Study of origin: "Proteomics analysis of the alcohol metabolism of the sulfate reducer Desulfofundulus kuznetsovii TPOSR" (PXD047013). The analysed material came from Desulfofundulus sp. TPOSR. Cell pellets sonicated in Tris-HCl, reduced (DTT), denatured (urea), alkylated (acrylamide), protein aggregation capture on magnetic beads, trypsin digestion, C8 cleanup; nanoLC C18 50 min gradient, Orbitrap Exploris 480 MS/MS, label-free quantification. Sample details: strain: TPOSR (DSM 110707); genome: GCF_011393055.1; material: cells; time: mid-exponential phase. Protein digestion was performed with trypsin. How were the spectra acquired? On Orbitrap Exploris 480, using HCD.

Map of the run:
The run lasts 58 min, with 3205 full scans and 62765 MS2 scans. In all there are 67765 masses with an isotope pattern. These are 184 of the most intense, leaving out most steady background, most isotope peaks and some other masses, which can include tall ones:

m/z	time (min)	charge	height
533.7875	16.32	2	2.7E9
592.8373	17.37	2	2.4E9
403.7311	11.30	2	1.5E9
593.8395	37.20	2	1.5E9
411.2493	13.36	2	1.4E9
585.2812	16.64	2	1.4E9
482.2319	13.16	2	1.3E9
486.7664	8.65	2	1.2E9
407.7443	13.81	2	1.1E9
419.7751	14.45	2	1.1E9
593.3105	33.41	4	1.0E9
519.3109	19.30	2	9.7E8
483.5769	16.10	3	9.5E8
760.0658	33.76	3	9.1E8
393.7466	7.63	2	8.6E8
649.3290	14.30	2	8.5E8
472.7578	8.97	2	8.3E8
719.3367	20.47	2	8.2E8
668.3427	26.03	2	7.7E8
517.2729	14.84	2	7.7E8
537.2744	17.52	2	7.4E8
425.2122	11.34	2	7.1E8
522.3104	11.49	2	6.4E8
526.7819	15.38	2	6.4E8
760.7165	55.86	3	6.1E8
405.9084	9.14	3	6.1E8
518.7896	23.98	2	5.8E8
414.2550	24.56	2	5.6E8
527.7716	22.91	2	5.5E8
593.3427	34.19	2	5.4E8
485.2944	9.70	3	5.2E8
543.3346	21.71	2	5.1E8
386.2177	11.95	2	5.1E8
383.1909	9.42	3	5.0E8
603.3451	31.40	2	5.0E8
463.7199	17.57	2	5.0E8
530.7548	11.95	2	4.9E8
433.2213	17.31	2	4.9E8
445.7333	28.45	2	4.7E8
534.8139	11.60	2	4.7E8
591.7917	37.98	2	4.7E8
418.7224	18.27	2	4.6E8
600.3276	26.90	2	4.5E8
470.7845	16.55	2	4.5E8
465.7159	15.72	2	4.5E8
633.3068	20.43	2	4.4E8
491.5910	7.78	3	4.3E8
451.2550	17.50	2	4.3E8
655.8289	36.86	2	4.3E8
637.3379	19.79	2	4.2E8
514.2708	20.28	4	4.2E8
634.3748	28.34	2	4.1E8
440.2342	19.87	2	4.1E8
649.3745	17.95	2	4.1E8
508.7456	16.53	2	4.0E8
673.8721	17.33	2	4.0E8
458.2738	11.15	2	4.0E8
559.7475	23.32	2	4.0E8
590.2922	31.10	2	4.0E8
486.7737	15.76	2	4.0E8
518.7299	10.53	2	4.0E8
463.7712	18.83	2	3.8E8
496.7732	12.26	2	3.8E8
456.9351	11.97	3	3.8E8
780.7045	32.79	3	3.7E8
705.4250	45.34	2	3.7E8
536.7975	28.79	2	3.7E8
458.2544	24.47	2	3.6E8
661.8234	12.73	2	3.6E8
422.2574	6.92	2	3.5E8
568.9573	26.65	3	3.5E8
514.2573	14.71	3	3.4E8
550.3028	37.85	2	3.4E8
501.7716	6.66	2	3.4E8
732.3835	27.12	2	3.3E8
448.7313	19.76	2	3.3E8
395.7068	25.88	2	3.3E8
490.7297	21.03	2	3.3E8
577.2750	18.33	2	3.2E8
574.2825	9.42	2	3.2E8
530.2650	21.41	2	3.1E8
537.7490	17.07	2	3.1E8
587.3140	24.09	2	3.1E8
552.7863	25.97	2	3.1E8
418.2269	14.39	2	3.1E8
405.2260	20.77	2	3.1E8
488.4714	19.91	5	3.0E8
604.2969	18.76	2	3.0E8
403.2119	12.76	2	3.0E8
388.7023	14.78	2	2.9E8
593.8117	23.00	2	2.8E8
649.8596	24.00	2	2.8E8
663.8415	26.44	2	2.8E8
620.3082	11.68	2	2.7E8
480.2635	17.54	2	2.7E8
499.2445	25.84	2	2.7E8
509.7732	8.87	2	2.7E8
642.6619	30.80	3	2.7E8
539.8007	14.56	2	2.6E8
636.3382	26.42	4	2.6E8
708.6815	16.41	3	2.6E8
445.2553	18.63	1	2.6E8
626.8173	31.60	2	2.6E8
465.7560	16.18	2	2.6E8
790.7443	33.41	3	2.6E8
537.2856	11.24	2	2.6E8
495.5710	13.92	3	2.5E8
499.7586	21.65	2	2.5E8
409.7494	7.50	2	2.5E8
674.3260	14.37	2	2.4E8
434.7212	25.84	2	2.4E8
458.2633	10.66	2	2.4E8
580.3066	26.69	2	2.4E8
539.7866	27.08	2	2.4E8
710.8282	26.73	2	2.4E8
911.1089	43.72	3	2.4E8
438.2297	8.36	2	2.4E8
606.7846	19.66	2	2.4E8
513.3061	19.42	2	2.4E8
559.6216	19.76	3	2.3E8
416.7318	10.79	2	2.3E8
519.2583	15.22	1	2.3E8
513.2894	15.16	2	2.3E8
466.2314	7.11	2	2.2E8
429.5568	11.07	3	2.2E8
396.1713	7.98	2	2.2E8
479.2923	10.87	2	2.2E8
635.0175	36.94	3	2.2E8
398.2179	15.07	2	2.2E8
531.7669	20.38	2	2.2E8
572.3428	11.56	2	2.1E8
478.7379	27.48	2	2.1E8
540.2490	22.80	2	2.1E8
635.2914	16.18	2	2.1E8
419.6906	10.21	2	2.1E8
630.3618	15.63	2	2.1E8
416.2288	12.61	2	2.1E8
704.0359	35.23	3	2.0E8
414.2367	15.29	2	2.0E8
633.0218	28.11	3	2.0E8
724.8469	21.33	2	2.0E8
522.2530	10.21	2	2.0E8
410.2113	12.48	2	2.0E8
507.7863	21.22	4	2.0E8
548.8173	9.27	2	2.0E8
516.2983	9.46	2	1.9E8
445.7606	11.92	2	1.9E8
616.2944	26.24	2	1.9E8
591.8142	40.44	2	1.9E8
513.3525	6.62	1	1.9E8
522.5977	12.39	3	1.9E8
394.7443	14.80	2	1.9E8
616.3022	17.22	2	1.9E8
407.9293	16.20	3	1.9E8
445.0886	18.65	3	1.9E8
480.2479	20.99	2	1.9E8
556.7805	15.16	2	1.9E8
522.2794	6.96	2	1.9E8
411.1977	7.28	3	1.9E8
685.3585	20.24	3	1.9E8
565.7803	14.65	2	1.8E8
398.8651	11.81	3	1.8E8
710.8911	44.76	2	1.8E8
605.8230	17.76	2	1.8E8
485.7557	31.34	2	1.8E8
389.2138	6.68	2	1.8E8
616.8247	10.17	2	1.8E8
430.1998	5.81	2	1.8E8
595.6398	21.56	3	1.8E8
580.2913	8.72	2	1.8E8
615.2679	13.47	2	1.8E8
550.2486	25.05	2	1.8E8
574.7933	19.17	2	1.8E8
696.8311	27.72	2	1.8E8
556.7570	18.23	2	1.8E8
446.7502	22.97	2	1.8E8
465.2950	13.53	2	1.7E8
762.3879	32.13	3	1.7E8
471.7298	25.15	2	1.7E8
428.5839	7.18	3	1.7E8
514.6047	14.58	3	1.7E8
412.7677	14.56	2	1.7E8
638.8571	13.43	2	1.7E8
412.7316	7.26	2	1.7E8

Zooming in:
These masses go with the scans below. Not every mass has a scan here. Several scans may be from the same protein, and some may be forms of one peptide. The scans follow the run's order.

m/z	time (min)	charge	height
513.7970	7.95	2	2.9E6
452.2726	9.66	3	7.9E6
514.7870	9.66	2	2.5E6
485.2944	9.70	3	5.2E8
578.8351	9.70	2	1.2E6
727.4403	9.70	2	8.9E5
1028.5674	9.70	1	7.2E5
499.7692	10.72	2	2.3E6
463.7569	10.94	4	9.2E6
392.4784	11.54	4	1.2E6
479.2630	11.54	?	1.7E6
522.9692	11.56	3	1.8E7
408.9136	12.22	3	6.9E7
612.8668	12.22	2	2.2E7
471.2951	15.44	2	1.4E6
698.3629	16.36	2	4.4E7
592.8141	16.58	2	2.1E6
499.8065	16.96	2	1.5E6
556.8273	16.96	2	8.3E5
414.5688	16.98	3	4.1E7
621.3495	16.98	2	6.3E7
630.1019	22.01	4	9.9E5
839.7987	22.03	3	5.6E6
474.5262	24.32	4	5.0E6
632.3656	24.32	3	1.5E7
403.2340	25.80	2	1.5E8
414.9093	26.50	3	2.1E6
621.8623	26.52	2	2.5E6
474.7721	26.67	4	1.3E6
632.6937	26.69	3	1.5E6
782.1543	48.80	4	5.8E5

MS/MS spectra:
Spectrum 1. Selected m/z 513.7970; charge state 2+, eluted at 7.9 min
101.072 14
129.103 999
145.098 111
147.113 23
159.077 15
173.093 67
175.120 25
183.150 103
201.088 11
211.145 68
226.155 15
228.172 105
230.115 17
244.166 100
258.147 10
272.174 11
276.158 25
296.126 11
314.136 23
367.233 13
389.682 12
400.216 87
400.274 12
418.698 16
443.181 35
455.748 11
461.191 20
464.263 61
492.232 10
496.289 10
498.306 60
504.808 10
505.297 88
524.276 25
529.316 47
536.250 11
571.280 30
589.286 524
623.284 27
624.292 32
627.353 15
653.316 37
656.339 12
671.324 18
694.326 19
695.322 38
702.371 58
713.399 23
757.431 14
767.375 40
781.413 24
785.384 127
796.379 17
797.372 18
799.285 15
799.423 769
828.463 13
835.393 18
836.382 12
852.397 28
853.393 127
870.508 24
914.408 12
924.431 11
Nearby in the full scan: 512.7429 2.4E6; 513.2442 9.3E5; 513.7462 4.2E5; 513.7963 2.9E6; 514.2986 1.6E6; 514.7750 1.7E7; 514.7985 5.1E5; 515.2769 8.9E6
Proposed sequence: VKPLPSEEK (99%)
Identified fragments: 129.103 (y1-H2O), 147.113 (y1), 211.145 (b2-NH3), 226.155 (int KP), 228.172 (b2), 258.147 (y2-H2O), 276.158 (y2), 296.126 (int PSE-H2O), 314.136 (int PSE), 400.216 (y7++), 443.181 (int PSEE), 455.748 (y8-NH3++), 464.263 (y8++), 492.232 (y4), 524.276 (int PLPSE), 571.280 (y5-H2O), 589.286 (y5), 653.316 (int PLPSEE), 702.371 (y6), 781.413 (y7-H2O), 799.423 (y7)

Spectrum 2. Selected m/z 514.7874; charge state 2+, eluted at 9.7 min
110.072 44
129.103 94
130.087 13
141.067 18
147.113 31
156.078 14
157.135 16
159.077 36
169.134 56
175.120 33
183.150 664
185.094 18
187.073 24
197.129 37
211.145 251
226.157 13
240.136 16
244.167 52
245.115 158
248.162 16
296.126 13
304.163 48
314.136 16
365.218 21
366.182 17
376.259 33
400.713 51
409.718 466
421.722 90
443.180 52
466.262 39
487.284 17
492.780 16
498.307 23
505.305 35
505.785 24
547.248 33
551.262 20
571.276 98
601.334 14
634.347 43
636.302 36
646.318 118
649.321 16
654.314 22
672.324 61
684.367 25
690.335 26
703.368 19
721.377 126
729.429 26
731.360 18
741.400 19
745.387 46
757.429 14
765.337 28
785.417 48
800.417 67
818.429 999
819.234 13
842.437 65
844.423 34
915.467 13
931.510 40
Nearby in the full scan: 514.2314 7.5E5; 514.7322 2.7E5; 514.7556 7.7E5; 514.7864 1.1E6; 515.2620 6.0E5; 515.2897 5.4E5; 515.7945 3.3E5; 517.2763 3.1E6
Proposed sequence: PLPSEEKTK (99%)
Identified fragments: 129.103 (y1-H2O), 130.087 (y1-NH3), 147.113 (y1), 183.150 (a2), 185.094 (int PS), 211.145 (b2), 248.162 (y2), 296.126 (int PSE-H2O), 314.136 (int PSE), 376.259 (y3), 400.713 (y7-H2O++), 409.718 (y7++), 443.180 (int PSEE), 466.262 (y8++), 487.284 (y4-H2O), 505.305 (y4), 505.785 (precursor-H2O++), 571.276 (int PSEEK), 634.347 (y5), 672.324 (int PSEEKT), 703.368 (y6-H2O), 721.377 (y6), 800.417 (y7-H2O), 818.429 (y7), 931.510 (y8)

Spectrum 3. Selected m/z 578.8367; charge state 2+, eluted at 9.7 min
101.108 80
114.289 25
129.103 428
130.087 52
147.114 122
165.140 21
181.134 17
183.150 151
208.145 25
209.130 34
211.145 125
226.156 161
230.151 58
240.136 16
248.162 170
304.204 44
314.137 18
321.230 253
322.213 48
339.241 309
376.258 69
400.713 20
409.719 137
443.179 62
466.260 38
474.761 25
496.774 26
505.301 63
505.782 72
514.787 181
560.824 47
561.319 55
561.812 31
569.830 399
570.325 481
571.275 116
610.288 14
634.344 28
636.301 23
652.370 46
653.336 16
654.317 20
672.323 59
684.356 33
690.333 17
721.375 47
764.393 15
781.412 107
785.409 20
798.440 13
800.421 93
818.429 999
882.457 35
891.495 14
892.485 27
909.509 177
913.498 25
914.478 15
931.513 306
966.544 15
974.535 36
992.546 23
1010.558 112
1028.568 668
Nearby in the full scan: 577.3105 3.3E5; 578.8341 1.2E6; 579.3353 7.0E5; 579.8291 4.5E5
Against scan 2, this peptide measures about 128.10 Da heavier. The peaks in common include scan 2's y3, y4, y5, y6, y7, y7++, y8 and y8++. Moved by the same mass: scan 2's b2 to 339.241 (b3 here).
Proposed sequence: KPLPSEEKTK (99%)
Identified fragments: 101.108 (a1), 129.103 (y1-H2O), 130.087 (y1-NH3), 147.114 (y1), 183.150 (int PL-CO), 208.145 (b2-H2O), 209.130 (b2-NH3), 211.145 (int PL), 226.156 (b2), 230.151 (y2-H2O), 248.162 (y2), 314.137 (int PSE), 321.230 (b3-H2O), 322.213 (b3-NH3), 339.241 (b3), 376.258 (y3), 400.713 (y7-H2O++), 409.719 (y7++), 443.179 (int PSEE), 466.260 (y8++), 496.774 (b9-H2O++), 505.301 (y4), 505.782 (b9++), 514.787 (y9++), 569.830 (precursor-H2O++), 570.325 (precursor-NH3++), 571.275 (int PSEEK), 634.344 (y5), 652.370 (b6), 672.323 (int PSEEKT), 721.375 (y6), 764.393 (b7-NH3), 781.412 (b7), 800.421 (y7-H2O), 818.429 (y7), 891.495 (b8-H2O), 892.485 (b8-NH3), 909.509 (b8), 913.498 (y8-H2O), 931.513 (y8), 992.546 (b9-H2O), 1010.558 (b9), 1028.568 (y9)

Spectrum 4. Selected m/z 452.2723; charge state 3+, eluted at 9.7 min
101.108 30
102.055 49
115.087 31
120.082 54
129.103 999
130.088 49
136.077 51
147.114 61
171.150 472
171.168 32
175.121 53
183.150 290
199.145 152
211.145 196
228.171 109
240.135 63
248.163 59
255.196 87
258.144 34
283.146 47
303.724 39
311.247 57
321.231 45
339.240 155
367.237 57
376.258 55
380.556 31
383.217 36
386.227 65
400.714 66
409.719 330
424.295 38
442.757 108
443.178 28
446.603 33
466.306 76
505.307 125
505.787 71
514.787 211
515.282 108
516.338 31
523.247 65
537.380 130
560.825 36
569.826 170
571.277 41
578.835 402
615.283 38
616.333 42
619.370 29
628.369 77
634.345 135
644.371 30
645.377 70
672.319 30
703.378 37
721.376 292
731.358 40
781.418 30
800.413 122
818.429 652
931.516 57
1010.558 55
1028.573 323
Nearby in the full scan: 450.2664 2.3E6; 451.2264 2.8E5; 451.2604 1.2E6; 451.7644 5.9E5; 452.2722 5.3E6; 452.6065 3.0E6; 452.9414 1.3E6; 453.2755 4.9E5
Compared with scan 3, the neutral mass is about 198.14 Da heavier. Shared peaks include scan 3's y4, y5, y6, y7, y7++, y8, y9 and y9++. Shifted by that mass: that scan's b2 to 424.295 (b4 here), b3 to 537.380 (b5 here).
Proposed sequence: VVKPLPSEEKTK (99%)
Identified fragments: 101.108 (immonium K), 102.055 (immonium E), 129.103 (y1-H2O), 130.088 (y1-NH3), 147.114 (y1), 171.150 (a2), 183.150 (int PL-CO), 199.145 (b2), 211.145 (int PL), 228.171 (int VK), 240.135 (int EK-H2O), 248.163 (y2), 258.144 (int EK), 339.240 (int KPL), 376.258 (y3), 386.227 (y10+++), 400.714 (y7-H2O++), 409.719 (y7++), 424.295 (b4), 443.178 (int PSEE), 446.603 (precursor-NH3+++), 505.307 (y4), 505.787 (y9-H2O++), 514.787 (y9++), 537.380 (b5), 569.826 (y10-H2O++), 571.277 (int PSEEK), 578.835 (y10++), 616.333 (y5-H2O), 619.370 (y11-H2O++), 628.369 (y11++), 634.345 (y5), 703.378 (y6-H2O), 721.376 (y6), 800.413 (y7-H2O), 818.429 (y7), 931.516 (y8), 1010.558 (y9-H2O), 1028.573 (y9)

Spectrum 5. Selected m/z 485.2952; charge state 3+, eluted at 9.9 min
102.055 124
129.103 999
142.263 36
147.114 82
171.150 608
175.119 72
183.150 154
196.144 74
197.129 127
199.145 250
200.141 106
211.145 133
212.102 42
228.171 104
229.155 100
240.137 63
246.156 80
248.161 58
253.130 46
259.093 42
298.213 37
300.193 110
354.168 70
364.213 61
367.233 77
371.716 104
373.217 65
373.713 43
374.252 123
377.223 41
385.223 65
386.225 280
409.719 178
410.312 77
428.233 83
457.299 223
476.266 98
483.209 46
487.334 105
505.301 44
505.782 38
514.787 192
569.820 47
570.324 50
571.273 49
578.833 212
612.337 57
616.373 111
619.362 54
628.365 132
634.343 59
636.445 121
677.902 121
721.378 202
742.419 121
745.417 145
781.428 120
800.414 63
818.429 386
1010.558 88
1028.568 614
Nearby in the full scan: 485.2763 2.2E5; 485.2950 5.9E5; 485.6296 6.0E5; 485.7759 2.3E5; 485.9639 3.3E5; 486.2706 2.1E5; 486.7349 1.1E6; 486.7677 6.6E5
Relative to scan 4, the neutral mass is about 99.07 Da heavier. Shared peaks include scan 4's y6, y7, y7++, y9, y9++, y10++, y10+++ and y11++. Shifted by that mass: scan 4's b5 to 636.445 (b6 here).
Proposed sequence: VVVKPLPSEEKTK (99%)
Identified fragments: 102.055 (immonium E), 129.103 (y1-H2O), 147.114 (y1), 171.150 (a2), 183.150 (int PL-CO), 199.145 (b2), 211.145 (int PL), 228.171 (int VK), 248.161 (y2), 259.093 (int EE), 298.213 (b3), 386.225 (y10+++), 409.719 (y7++), 505.301 (y4), 505.782 (y9-H2O++), 514.787 (y9++), 570.324 (y10-NH3++), 571.273 (int PSEEK), 578.833 (y10++), 619.362 (y11-H2O++), 628.365 (y11++), 634.343 (y5), 636.445 (b6), 677.902 (y12++), 721.378 (y6), 800.414 (y7-H2O), 818.429 (y7), 1010.558 (y9-H2O), 1028.568 (y9)

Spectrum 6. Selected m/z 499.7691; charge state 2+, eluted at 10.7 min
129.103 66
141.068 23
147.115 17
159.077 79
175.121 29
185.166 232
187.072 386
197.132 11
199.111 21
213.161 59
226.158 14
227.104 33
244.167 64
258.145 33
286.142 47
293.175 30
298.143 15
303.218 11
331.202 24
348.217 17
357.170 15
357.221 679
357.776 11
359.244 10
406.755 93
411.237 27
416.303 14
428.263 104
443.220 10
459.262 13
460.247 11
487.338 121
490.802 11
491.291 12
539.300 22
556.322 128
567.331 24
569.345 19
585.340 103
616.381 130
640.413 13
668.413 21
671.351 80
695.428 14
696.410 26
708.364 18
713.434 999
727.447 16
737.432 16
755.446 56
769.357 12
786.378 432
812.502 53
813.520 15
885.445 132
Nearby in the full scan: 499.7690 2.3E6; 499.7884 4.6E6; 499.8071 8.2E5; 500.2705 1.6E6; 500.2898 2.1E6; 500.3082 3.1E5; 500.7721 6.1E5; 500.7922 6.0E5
Proposed sequence: IVDDQPGVR (99%)
Identified fragments: 175.121 (y1), 185.166 (a2), 213.161 (b2), 411.237 (y4-NH3), 428.263 (y4), 443.220 (b4), 539.300 (y5-NH3), 556.322 (y5), 671.351 (y6), 769.357 (y7-NH3), 786.378 (y7), 885.445 (y8)

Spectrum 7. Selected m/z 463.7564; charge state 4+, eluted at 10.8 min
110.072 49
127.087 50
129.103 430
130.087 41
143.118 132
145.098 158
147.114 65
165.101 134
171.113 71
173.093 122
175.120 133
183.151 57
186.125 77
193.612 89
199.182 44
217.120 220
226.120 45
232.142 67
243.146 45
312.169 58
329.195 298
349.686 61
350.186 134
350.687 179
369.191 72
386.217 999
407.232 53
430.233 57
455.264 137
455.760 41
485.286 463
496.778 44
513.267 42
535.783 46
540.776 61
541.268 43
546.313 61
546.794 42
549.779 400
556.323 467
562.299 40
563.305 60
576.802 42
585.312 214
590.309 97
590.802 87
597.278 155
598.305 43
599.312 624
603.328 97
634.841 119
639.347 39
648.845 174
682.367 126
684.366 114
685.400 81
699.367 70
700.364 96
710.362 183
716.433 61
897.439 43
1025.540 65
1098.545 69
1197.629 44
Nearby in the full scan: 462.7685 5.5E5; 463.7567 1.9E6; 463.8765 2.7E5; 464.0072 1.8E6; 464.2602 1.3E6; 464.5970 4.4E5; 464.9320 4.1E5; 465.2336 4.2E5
Proposed sequence: TAKEKPQEGEVVAVGPGR (99%)
Identified fragments: 143.118 (int VA-CO), 145.098 (a2), 165.101 (y3++), 171.113 (int VA), 173.093 (b2), 175.120 (y1), 193.612 (y4++), 226.120 (int PQ), 232.142 (y2), 243.146 (y5++), 312.169 (y3-NH3), 329.195 (y3), 369.191 (y4-NH3), 386.217 (y4), 430.233 (b4), 485.286 (y5), 540.776 (b10-H2O++), 541.268 (b10-NH3++), 549.779 (b10++), 556.323 (y6), 590.309 (b11-H2O++), 590.802 (b11-NH3++), 599.312 (b11++), 648.845 (b12++), 684.366 (b13++), 1098.545 (b10), 1197.629 (b11)

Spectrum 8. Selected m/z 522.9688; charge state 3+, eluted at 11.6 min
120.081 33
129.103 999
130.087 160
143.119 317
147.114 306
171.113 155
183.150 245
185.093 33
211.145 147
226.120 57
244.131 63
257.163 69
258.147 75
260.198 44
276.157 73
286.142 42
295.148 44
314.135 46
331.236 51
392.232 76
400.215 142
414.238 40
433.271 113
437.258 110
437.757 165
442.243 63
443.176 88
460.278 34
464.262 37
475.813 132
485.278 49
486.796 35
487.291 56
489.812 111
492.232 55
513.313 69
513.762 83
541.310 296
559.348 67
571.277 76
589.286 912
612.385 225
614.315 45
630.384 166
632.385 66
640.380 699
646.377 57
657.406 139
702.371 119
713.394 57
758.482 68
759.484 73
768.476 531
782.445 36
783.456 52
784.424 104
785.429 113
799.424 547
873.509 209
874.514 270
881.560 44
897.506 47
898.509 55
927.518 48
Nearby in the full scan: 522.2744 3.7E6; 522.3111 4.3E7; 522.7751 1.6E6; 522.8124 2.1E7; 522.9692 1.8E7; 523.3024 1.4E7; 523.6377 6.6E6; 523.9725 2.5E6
Relative to scan 1, the neutral mass is about 540.31 Da heavier. The peaks in common include scan 1's y1, y2, y4, y5, y6, y7, y7++ and y8++. Shifted by that mass: that scan's b2 to 768.476 (b7 here).
Proposed sequence: GERVVVKPLPSEEK (99%)
Identified fragments: 129.103 (y1-H2O), 130.087 (y1-NH3), 147.114 (y1), 183.150 (int PL-CO), 185.093 (int PS), 211.145 (int PL), 258.147 (y2-H2O), 276.157 (y2), 286.142 (y5-H2O++), 295.148 (y5++), 314.135 (int PSE), 400.215 (y7++), 433.271 (b8++), 442.243 (b4), 443.176 (int PSEE), 464.262 (y8++), 489.812 (b9++), 492.232 (y4), 513.313 (a5), 541.310 (b5), 571.277 (y5-H2O), 589.286 (y5), 612.385 (a6), 640.380 (b6), 646.377 (b12++), 702.371 (y6), 768.476 (b7), 799.424 (y7), 927.518 (y8)

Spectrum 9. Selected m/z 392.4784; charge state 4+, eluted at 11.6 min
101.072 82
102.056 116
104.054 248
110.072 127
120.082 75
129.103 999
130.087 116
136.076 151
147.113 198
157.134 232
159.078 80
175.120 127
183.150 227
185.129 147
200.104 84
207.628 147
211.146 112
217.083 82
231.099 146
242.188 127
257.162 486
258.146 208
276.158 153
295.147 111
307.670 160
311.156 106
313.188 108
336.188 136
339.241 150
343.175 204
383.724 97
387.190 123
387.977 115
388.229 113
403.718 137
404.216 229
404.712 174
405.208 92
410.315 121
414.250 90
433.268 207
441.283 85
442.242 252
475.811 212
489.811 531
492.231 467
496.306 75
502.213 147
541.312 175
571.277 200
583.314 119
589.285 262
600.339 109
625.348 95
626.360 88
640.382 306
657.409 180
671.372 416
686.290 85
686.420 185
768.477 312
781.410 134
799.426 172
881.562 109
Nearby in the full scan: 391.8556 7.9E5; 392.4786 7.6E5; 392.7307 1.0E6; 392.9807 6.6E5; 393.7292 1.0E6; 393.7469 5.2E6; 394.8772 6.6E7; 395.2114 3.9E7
The same neutral mass as scan 8, in a different charge state and at about the same time. Recurring here: that scan's b8++, b9++, y1, y2, y4, y5, y5++ and y7.
Proposed sequence: GERVVVKPLPSEEK (99%)
Identified fragments: 102.056 (immonium E), 129.103 (y1-H2O), 130.087 (y1-NH3), 147.113 (y1), 159.078 (a2), 258.146 (y2-H2O), 276.158 (y2), 295.147 (y5++), 339.241 (int KPL), 343.175 (b3), 387.190 (y3-H2O), 387.977 (precursor-H2O++++), 388.229 (precursor-H2O++++ 13C), 414.250 (a4), 433.268 (b8++), 442.242 (b4), 489.811 (b9++), 492.231 (y4), 541.312 (b5), 571.277 (y5-H2O), 589.285 (y5), 640.382 (b6), 768.477 (b7), 781.410 (y7-H2O), 799.426 (y7)

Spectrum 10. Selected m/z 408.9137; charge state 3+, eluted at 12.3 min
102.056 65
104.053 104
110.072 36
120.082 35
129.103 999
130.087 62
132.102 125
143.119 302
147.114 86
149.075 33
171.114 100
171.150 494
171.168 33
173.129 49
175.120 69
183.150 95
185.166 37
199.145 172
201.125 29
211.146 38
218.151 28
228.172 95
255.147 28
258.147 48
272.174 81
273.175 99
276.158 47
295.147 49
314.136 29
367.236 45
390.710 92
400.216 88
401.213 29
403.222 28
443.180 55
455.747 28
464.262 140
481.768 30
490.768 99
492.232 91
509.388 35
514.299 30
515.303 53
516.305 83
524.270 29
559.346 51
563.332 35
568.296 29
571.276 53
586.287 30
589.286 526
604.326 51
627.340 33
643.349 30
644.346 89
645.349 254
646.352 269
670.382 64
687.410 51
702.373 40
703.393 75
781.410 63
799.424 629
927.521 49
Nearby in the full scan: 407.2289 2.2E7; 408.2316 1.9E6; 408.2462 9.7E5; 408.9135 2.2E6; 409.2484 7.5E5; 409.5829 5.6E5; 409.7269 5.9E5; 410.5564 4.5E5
Relative to scan 1, this peptide measures about 198.14 Da heavier. Recurring here: scan 1's y1, y2, y4, y5, y6, y7, y7++ and y8++.
Proposed sequence: VVVKPLPSEEK (99%)
Identified fragments: 102.056 (immonium E), 129.103 (y1-H2O), 130.087 (y1-NH3), 147.114 (y1), 171.150 (a2), 199.145 (b2), 258.147 (y2-H2O), 276.158 (y2), 295.147 (y5++), 314.136 (int PSE), 400.216 (y7++), 443.180 (int PSEE), 455.747 (y8-NH3++), 464.262 (y8++), 492.232 (y4), 563.332 (y10++), 571.276 (y5-H2O), 589.286 (y5), 702.373 (y6), 781.410 (y7-H2O), 799.424 (y7), 927.521 (y8)

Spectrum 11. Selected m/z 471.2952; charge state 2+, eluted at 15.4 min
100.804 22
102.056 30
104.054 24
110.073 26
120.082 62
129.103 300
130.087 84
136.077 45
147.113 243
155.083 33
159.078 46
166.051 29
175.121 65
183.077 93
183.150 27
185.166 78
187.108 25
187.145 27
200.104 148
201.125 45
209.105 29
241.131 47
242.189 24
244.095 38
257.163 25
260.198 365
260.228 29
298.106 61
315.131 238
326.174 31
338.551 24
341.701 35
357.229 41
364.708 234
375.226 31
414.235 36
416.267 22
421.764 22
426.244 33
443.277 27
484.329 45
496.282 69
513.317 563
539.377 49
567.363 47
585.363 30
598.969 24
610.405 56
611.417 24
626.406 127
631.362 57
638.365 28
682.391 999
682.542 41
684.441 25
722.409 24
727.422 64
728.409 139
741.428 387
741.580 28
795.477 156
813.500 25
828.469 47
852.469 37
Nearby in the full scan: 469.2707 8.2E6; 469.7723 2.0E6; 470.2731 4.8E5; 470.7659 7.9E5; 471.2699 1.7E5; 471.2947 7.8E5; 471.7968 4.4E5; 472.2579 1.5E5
Proposed sequence: TRVPIDLK (98%)
Identified fragments: 129.103 (y1-H2O), 130.087 (y1-NH3), 147.113 (y1), 241.131 (b2-NH3), 242.189 (y2-H2O), 260.198 (y2), 326.174 (int PID), 341.701 (b6++), 357.229 (b3), 375.226 (y3), 567.363 (b5), 585.363 (y5), 682.391 (b6), 795.477 (b7)

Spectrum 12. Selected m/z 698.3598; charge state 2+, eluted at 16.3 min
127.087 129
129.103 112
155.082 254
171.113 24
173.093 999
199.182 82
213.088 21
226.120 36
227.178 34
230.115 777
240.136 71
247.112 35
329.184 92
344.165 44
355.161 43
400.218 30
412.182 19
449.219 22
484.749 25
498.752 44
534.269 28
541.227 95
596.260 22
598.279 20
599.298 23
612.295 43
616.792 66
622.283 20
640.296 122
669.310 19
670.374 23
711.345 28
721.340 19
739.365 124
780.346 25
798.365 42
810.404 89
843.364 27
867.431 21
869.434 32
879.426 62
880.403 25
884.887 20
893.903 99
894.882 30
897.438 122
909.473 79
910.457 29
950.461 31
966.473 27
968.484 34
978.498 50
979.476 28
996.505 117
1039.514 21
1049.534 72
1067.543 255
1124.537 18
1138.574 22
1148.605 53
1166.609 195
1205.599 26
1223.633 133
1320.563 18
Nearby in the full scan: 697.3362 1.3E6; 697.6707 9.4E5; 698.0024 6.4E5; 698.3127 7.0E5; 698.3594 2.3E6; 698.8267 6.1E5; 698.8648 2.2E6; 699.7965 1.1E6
Proposed sequence: EKPQEGEVVAVGPG (90%)
Identified fragments: 155.082 (y2-H2O), 171.113 (int VA), 173.093 (y2), 226.120 (int PQ), 230.115 (y3), 240.136 (b2-H2O), 329.184 (y4), 355.161 (int PQE), 400.218 (y5), 412.182 (int PQEG), 449.219 (b8++), 498.752 (b9++), 534.269 (b10++), 541.227 (int PQEGE), 612.295 (b5), 640.296 (int PQEGEV), 669.310 (b6), 780.346 (b7-H2O), 798.365 (b7), 869.434 (a8), 879.426 (b8-H2O), 880.403 (b8-NH3), 897.438 (b8), 978.498 (b9-H2O), 979.476 (b9-NH3), 996.505 (b9), 1049.534 (b10-H2O), 1067.543 (b10), 1138.574 (y12), 1148.605 (b11-H2O), 1166.609 (b11), 1205.599 (b12-H2O), 1223.633 (b12)

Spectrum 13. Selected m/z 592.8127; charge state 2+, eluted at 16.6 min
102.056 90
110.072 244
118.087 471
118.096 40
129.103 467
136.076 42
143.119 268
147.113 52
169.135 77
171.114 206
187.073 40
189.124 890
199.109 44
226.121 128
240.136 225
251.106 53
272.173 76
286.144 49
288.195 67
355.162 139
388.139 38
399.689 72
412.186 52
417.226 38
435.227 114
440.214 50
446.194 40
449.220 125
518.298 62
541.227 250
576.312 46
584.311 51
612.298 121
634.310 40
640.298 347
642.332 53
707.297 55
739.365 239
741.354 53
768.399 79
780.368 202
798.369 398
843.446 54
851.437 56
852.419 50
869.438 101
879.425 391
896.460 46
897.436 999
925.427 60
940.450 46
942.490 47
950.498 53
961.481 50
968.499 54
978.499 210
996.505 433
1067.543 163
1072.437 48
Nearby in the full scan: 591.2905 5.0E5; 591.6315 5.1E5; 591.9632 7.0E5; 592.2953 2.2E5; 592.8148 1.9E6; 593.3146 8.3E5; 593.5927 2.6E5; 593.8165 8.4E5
Compared with scan 12, this peptide measures about 211.09 Da lighter. Recurring here: that scan's b5, b7, b8, b8++, b9 and b10. Shifted by that mass: that scan's y4 to 118.087 (y1 here), y5 to 189.124 (y2 here).
Proposed sequence: EKPQEGEVVAV (99%)
Identified fragments: 102.056 (a1), 118.087 (y1), 171.114 (y2-H2O), 187.073 (int EG), 189.124 (y2), 226.121 (int PQ), 240.136 (b2-H2O), 286.144 (int GEV), 288.195 (y3), 355.162 (int PQE), 399.689 (b7++), 412.186 (int PQEG), 440.214 (b8-H2O++), 449.220 (b8++), 541.227 (int PQEGE), 584.311 (a5), 612.298 (b5), 640.298 (int PQEGEV), 798.369 (b7), 869.438 (a8), 879.425 (b8-H2O), 897.436 (b8), 978.499 (b9-H2O), 996.505 (b9), 1067.543 (b10)

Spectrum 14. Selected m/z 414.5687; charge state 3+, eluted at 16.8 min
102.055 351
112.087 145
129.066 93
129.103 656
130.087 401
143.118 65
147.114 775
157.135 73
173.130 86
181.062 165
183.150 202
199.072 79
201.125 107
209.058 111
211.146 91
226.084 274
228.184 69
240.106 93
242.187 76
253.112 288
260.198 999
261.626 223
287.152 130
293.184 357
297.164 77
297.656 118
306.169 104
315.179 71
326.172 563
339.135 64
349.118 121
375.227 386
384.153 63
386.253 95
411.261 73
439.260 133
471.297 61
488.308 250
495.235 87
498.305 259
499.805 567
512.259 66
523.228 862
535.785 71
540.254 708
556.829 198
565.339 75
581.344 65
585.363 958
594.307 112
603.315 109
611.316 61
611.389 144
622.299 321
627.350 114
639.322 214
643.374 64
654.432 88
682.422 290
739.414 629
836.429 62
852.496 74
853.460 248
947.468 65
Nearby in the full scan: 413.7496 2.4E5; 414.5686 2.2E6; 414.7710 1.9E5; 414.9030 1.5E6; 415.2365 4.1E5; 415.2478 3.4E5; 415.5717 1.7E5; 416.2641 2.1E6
Relative to scan 11, the neutral mass is about 300.11 Da heavier. Shared peaks include that scan's y1, y2, y3 and y5.
Proposed sequence: ENGTRVPIDLK (99%)
Identified fragments: 102.055 (a1), 112.087 (immonium R-NH3), 129.103 (y1-H2O), 130.087 (y1-NH3), 147.114 (y1), 183.150 (int PI-CO), 211.146 (int PI), 226.084 (b2-H2O), 242.187 (y2-H2O), 260.198 (y2), 293.184 (y5++), 315.179 (int GTR), 326.172 (int PID), 375.227 (y3), 384.153 (b4-H2O), 439.260 (int PIDL), 471.297 (y8++), 488.308 (y4), 499.805 (y9++), 540.254 (b5-H2O), 556.829 (y10++), 585.363 (y5), 639.322 (b6-H2O)

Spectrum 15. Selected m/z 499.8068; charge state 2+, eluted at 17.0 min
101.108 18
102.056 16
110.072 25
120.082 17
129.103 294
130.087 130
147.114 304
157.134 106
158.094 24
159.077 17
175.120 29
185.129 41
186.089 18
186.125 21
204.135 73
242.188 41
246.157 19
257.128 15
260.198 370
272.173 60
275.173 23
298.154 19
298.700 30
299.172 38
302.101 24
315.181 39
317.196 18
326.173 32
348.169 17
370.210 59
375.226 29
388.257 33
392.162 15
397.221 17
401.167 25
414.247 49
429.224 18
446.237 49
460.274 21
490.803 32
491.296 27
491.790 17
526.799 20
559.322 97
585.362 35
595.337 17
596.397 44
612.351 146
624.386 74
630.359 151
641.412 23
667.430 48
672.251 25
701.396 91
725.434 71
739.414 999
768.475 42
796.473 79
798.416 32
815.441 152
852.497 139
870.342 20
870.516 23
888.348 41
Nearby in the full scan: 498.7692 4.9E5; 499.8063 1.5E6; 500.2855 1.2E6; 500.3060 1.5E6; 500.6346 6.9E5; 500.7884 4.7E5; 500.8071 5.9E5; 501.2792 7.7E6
Against scan 11, the neutral mass is about 57.02 Da heavier. Recurring here: scan 11's y1, y2, y3 and y5. Shifted by that mass, divided by the ion's charge: that scan's b3 to 414.247 (b4 here), b5 to 624.386 (b6 here), b6 to 739.414 (b7 here), b6++ to 370.210 (b7++ here), b7 to 852.497 (b8 here).
Proposed sequence: GTRVPIDLK (99%)
Identified fragments: 101.108 (immonium K), 129.103 (y1-H2O), 130.087 (y1-NH3), 147.114 (y1), 159.077 (b2), 242.188 (y2-H2O), 260.198 (y2), 298.154 (b3-NH3), 315.181 (b3), 326.173 (int PID), 370.210 (b7++), 375.226 (y3), 397.221 (b4-NH3), 414.247 (b4), 490.803 (precursor-H2O++), 491.296 (precursor-NH3++), 585.362 (y5), 624.386 (b6), 739.414 (b7), 852.497 (b8)

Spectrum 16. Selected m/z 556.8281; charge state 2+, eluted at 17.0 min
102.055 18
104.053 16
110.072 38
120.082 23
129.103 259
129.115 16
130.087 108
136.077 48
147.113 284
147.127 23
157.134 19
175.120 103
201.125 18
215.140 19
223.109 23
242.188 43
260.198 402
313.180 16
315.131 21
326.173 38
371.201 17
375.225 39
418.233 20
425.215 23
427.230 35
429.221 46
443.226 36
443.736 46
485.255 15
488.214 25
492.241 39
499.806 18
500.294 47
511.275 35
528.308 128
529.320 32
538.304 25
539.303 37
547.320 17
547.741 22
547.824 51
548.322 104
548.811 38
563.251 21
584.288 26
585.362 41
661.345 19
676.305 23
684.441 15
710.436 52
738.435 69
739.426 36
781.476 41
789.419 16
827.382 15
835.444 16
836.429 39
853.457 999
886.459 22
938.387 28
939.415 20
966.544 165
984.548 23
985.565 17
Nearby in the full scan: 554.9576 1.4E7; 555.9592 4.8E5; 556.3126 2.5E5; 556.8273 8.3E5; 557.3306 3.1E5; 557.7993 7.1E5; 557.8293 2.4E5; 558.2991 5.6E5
Compared with scan 15, the neutral mass is about 114.04 Da heavier. The two peak together, so the shorter may have broken off the longer in the ion source. The peaks in common include that scan's y1, y2, y3 and y5. Shifted by that mass, divided by the ion's charge: that scan's b3 to 429.221 (b4 here), b6 to 738.435 (b7 here), b7 to 853.457 (b8 here), b7++ to 427.230 (b8++ here), b8 to 966.544 (b9 here).
Proposed sequence: NGTRVPIDLK (99%)
Identified fragments: 129.103 (y1-H2O), 129.115 (immonium R), 130.087 (y1-NH3), 147.113 (y1), 242.188 (y2-H2O), 260.198 (y2), 313.180 (b6++), 326.173 (int PID), 375.225 (y3), 427.230 (b8++), 429.221 (b4), 499.806 (y9++), 547.824 (precursor-H2O++), 548.322 (precursor-NH3++), 585.362 (y5), 684.441 (y6), 710.436 (a7), 738.435 (b7), 835.444 (b8-H2O), 836.429 (b8-NH3), 853.457 (b8), 966.544 (b9)

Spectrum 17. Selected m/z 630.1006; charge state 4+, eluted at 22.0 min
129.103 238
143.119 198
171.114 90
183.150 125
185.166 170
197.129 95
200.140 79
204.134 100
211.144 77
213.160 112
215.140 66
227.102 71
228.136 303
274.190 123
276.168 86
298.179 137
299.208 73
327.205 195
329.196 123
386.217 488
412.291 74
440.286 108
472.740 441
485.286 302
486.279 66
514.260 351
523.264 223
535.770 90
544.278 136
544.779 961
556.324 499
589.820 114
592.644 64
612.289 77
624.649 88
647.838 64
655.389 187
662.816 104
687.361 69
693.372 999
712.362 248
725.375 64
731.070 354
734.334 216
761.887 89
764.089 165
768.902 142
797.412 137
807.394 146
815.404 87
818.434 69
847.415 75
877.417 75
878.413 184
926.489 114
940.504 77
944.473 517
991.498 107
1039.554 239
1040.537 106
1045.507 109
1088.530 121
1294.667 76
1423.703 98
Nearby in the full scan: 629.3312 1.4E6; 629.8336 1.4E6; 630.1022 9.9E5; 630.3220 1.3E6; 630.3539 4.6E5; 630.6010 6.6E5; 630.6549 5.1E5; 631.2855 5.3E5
Against scan 7, the neutral mass is about 665.38 Da heavier. The peaks in common include that scan's y3, y4, y5 and y6.
Proposed sequence: GGIVLPETAKEKPQEGEVVAVGPGR (90%)
Identified fragments: 200.140 (a3), 228.136 (b3), 299.208 (a4), 327.205 (b4), 329.196 (y3), 386.217 (y4), 412.291 (a5), 440.286 (b5), 485.286 (y5), 556.324 (y6), 647.838 (y13++), 655.389 (y7), 693.372 (y20+++), 731.070 (y21+++), 764.089 (y22+++), 1039.554 (y20++), 1294.667 (y13)

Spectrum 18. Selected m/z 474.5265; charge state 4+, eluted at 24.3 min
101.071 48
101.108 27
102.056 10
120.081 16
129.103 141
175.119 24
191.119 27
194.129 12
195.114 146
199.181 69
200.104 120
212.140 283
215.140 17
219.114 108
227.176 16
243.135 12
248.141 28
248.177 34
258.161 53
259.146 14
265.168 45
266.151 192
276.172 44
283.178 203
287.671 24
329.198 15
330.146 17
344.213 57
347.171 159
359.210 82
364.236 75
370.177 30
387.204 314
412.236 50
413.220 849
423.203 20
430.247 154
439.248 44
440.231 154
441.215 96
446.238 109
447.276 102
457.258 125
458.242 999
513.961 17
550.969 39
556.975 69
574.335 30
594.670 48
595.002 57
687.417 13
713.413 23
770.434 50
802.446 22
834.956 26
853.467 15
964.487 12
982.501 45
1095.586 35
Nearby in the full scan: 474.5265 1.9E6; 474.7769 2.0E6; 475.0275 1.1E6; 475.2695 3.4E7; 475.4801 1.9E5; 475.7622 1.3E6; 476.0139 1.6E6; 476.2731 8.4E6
Proposed sequence: LLENGTRVPIDLKVGDR (90%)
Identified fragments: 101.108 (immonium K), 102.056 (immonium E), 175.119 (y1), 199.181 (a2), 227.176 (b2), 287.671 (y5++), 330.146 (y3-NH3), 344.213 (y6++), 347.171 (y3), 446.238 (y4), 513.961 (y14+++), 556.975 (y15+++), 574.335 (y5), 594.670 (y16+++), 595.002 (y16+++ 13C), 687.417 (y6), 713.413 (y13++), 770.434 (y14++), 802.446 (y7), 834.956 (y15++)

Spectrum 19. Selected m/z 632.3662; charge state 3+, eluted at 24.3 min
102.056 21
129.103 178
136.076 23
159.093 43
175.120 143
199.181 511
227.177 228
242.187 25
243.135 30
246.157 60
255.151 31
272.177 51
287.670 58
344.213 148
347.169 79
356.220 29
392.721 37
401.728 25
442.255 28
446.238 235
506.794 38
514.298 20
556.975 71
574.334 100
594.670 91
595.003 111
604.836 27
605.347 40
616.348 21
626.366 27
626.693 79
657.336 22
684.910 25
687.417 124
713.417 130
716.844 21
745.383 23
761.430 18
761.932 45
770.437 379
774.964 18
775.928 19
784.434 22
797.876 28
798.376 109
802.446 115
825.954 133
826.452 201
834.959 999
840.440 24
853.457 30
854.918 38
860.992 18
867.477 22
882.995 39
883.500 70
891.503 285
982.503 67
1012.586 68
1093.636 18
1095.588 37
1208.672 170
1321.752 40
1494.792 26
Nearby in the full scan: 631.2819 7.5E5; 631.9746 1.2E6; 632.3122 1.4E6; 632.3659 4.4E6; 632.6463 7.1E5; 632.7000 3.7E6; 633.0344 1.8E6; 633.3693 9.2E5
The same neutral mass as scan 18, at another charge and at about the same time. Shared peaks include scan 18's y6, y6++, y7, y13++, y14++, y15++, y15+++ and y16+++.
Proposed sequence: LLENGTRVPIDLKVGDR (99%)
Identified fragments: 102.056 (immonium E), 175.120 (y1), 199.181 (a2), 227.177 (b2), 242.187 (int LK), 243.135 (int LE), 287.670 (y5++), 344.213 (y6++), 347.169 (y3), 356.220 (b3), 392.721 (b7++), 401.728 (y7++), 442.255 (b8++), 446.238 (y4), 506.794 (y9++), 556.975 (y15+++), 574.334 (y5), 594.670 (y16+++), 595.003 (y16+++ 13C), 604.836 (b11++), 626.366 (precursor-H2O+++), 626.693 (precursor-NH3+++), 684.910 (y12++), 687.417 (y6), 713.417 (y13++), 761.430 (y14-H2O++), 770.437 (y14++), 774.964 (b14++), 784.434 (b7), 802.446 (y7), 825.954 (y15-H2O++), 826.452 (y15-NH3++), 834.959 (y15++), 860.992 (b16++), 882.995 (y16-NH3++), 883.500 (b8), 891.503 (y16++), 1012.586 (y9), 1093.636 (b10), 1208.672 (b11), 1321.752 (b12)

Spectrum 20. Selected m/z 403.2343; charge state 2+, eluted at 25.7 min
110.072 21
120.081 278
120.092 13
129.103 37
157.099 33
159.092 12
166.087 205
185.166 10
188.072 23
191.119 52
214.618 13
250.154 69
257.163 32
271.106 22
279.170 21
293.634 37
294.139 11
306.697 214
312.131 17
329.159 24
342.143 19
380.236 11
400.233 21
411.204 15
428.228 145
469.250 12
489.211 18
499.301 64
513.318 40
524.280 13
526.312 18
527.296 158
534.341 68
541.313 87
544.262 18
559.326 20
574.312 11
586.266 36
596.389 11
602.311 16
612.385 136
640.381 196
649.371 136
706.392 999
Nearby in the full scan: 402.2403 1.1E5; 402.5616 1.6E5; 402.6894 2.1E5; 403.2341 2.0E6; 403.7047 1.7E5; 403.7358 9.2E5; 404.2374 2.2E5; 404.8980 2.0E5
Proposed sequence: VGDRVLF (99%)
Identified fragments: 120.081 (immonium F), 129.103 (a2), 157.099 (b2), 166.087 (y1), 214.618 (b4++), 279.170 (y2), 329.159 (int GDR), 400.233 (a4), 411.204 (b4-NH3), 428.228 (b4), 499.301 (a5), 527.296 (b5), 534.341 (y4), 612.385 (a6), 640.381 (b6), 649.371 (y5), 706.392 (y6)

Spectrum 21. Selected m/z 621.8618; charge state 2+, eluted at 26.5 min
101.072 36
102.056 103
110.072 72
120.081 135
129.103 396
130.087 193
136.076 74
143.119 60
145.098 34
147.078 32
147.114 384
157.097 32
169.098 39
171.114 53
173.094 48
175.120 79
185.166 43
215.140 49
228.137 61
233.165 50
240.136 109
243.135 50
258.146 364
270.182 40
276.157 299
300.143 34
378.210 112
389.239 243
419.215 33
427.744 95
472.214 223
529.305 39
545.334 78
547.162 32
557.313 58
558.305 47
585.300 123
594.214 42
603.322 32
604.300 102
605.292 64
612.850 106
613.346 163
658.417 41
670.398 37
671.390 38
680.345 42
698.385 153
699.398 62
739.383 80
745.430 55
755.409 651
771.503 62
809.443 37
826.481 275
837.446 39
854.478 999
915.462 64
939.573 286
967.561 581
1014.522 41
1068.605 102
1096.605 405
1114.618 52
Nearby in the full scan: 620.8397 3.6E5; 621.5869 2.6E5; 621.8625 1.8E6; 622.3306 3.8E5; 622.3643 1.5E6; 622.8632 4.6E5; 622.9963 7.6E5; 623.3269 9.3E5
Proposed sequence: READILGVIEK (99%)
Identified fragments: 102.056 (immonium E), 129.103 (y1-H2O), 130.087 (y1-NH3), 143.119 (int LG-CO), 147.114 (y1), 157.097 (int GV), 171.114 (int LG), 215.140 (int IE-CO), 243.135 (int IE), 258.146 (y2-H2O), 270.182 (int LGV), 276.157 (y2), 378.210 (b7++), 389.239 (y3), 427.744 (b8++), 472.214 (b4), 545.334 (y5), 585.300 (b5), 612.850 (precursor-H2O++), 613.346 (precursor-NH3++), 658.417 (y6), 698.385 (b6), 755.409 (b7), 771.503 (y7), 826.481 (a8), 837.446 (b8-NH3), 854.478 (b8), 939.573 (a9), 967.561 (b9), 1068.605 (y10-H2O), 1096.605 (b10)

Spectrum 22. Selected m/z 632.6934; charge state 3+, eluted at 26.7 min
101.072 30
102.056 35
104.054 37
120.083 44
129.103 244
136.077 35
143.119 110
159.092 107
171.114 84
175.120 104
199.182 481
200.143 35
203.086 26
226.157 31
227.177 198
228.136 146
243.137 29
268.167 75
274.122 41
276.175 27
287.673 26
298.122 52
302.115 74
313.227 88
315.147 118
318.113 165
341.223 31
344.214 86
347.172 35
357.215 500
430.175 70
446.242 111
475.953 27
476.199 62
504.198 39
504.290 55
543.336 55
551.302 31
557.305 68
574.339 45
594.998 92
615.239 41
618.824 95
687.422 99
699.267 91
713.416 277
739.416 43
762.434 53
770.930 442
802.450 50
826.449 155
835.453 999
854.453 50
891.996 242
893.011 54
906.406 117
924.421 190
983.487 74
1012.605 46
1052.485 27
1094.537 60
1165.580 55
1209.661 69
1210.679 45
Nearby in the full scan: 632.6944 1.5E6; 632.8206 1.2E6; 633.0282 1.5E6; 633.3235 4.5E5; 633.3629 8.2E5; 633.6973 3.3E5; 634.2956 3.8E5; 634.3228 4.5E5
Compared with scan 18, the neutral mass is about 0.98 Da heavier. Recurring here: that scan's y3, y4, y5, y5++, y6, y6++, y7 and y13++. Shifted by that mass, divided by the ion's charge: scan 18's y14++ to 770.930, y15++ to 835.453, y16+++ to 594.998.
Proposed sequence: LLEN(+0.98)GTRVPIDLKVGDR (99%)
Identified fragments: 102.056 (immonium E), 175.120 (y1), 199.182 (a2), 227.177 (b2), 243.137 (int LE), 287.673 (y5++), 344.214 (y6++), 347.172 (y3), 357.215 (int DLK), 446.242 (y4), 557.305 (y5-NH3), 574.339 (y5), 594.998 (y16+++), 687.422 (y6), 713.416 (y13++), 762.434 (y14-NH3++), 770.930 (y14++), 802.450 (y7), 826.449 (y15-H2O++), 835.453 (y15++), 891.996 (y16++), 1012.605 (y9), 1209.661 (b11)

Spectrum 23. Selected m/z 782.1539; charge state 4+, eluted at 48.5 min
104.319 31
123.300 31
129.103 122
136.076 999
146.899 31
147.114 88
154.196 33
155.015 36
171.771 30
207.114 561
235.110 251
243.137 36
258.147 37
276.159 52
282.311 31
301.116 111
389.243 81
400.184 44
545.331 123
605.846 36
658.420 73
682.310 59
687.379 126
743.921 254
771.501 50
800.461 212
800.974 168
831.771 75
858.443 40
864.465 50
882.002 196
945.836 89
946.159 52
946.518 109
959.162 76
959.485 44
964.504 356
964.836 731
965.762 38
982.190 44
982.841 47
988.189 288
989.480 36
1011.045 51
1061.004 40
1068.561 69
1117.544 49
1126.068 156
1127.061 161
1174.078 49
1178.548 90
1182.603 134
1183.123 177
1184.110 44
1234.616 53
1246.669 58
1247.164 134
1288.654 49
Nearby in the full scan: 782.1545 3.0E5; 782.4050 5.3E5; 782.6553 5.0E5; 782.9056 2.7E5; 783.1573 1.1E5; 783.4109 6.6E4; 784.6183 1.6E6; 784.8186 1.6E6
Compared with scan 21, the neutral mass is about 1882.88 Da heavier. Recurring here: scan 21's y1, y2, y3, y5, y6 and y7.
Proposed sequence: YAGNEVKIDDEEYLIMREADILGVIEK (99%)
Identified fragments: 129.103 (y1-H2O), 136.076 (immonium Y), 147.114 (y1), 207.114 (a2), 235.110 (b2), 243.137 (int IE), 258.147 (y2-H2O), 276.159 (y2), 301.116 (int GNE), 389.243 (y3), 400.184 (int GNEV), 545.331 (y5), 658.420 (y6), 682.310 (b12++), 687.379 (y12++), 743.921 (y13++), 771.501 (y7), 800.461 (y14++), 858.443 (b8-NH3), 864.465 (y22+++), 882.002 (y15++), 946.518 (y16++), 964.504 (y25+++), 964.836 (y25+++ 13C), 988.189 (y26+++), 1011.045 (y17++), 1068.561 (y18++), 1117.544 (y19-NH3++), 1126.068 (y19++), 1174.078 (y20-NH3++), 1182.603 (y20++), 1234.616 (b21++), 1246.669 (y21++), 1247.164 (y21++ 13C)

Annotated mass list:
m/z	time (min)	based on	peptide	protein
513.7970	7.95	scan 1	VKPLPSEEK	groES
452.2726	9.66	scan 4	VVKPLPSEEKTK	groES
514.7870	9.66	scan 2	PLPSEEKTK	groES
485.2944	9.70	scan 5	VVVKPLPSEEKTK	groES
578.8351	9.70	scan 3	KPLPSEEKTK	groES
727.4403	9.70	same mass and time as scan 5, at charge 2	VVVKPLPSEEKTK	groES
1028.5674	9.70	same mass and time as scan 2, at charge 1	PLPSEEKTK	groES
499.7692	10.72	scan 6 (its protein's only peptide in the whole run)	IVDDQPGVR	Stage 0 sporulation protein A homolog (A0A1M6JLR9) (rests on one peptide)
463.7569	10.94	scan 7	TAKEKPQEGEVVAVGPGR	groES
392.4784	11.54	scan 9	GERVVVKPLPSEEK	groES
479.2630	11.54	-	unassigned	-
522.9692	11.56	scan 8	GERVVVKPLPSEEK	groES
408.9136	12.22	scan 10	VVVKPLPSEEK	groES
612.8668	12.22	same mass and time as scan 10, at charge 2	VVVKPLPSEEK	groES
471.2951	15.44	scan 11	TRVPIDLK	groES
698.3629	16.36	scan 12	EKPQEGEVVAVGPG	groES
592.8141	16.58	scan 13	EKPQEGEVVAV	groES
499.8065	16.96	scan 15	GTRVPIDLK	groES
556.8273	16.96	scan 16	NGTRVPIDLK	groES
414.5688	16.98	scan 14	ENGTRVPIDLK	groES
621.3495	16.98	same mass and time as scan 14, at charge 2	ENGTRVPIDLK	groES
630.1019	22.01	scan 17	GGIVLPETAKEKPQEGEVVAVGPGR	groES
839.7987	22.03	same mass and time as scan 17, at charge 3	GGIVLPETAKEKPQEGEVVAVGPGR	groES
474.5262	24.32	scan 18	LLENGTRVPIDLKVGDR	groES
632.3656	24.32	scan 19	LLENGTRVPIDLKVGDR	groES
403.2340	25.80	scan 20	VGDRVLF	groES
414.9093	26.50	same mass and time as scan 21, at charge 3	READILGVIEK	groES
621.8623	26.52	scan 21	READILGVIEK	groES
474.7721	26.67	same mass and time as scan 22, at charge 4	LLEN(+0.98)GTRVPIDLKVGDR	groES
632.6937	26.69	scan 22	LLEN(+0.98)GTRVPIDLKVGDR	groES
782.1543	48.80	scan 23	YAGNEVKIDDEEYLIMREADILGVIEK	groES

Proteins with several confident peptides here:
- Scans 1, 2, 3, 4, 5, 7, 8, 9, 10, 11, 12, 13, 14, 15, 16, 17, 18, 19, 20, 21, 22 and 23: 19 peptides of Co-chaperonin GroES (groES, A0A1M6E6F8, Desulfofundulus thermosubterraneus). These scans cover residues 7-67 and 70-96 of its 96 residues.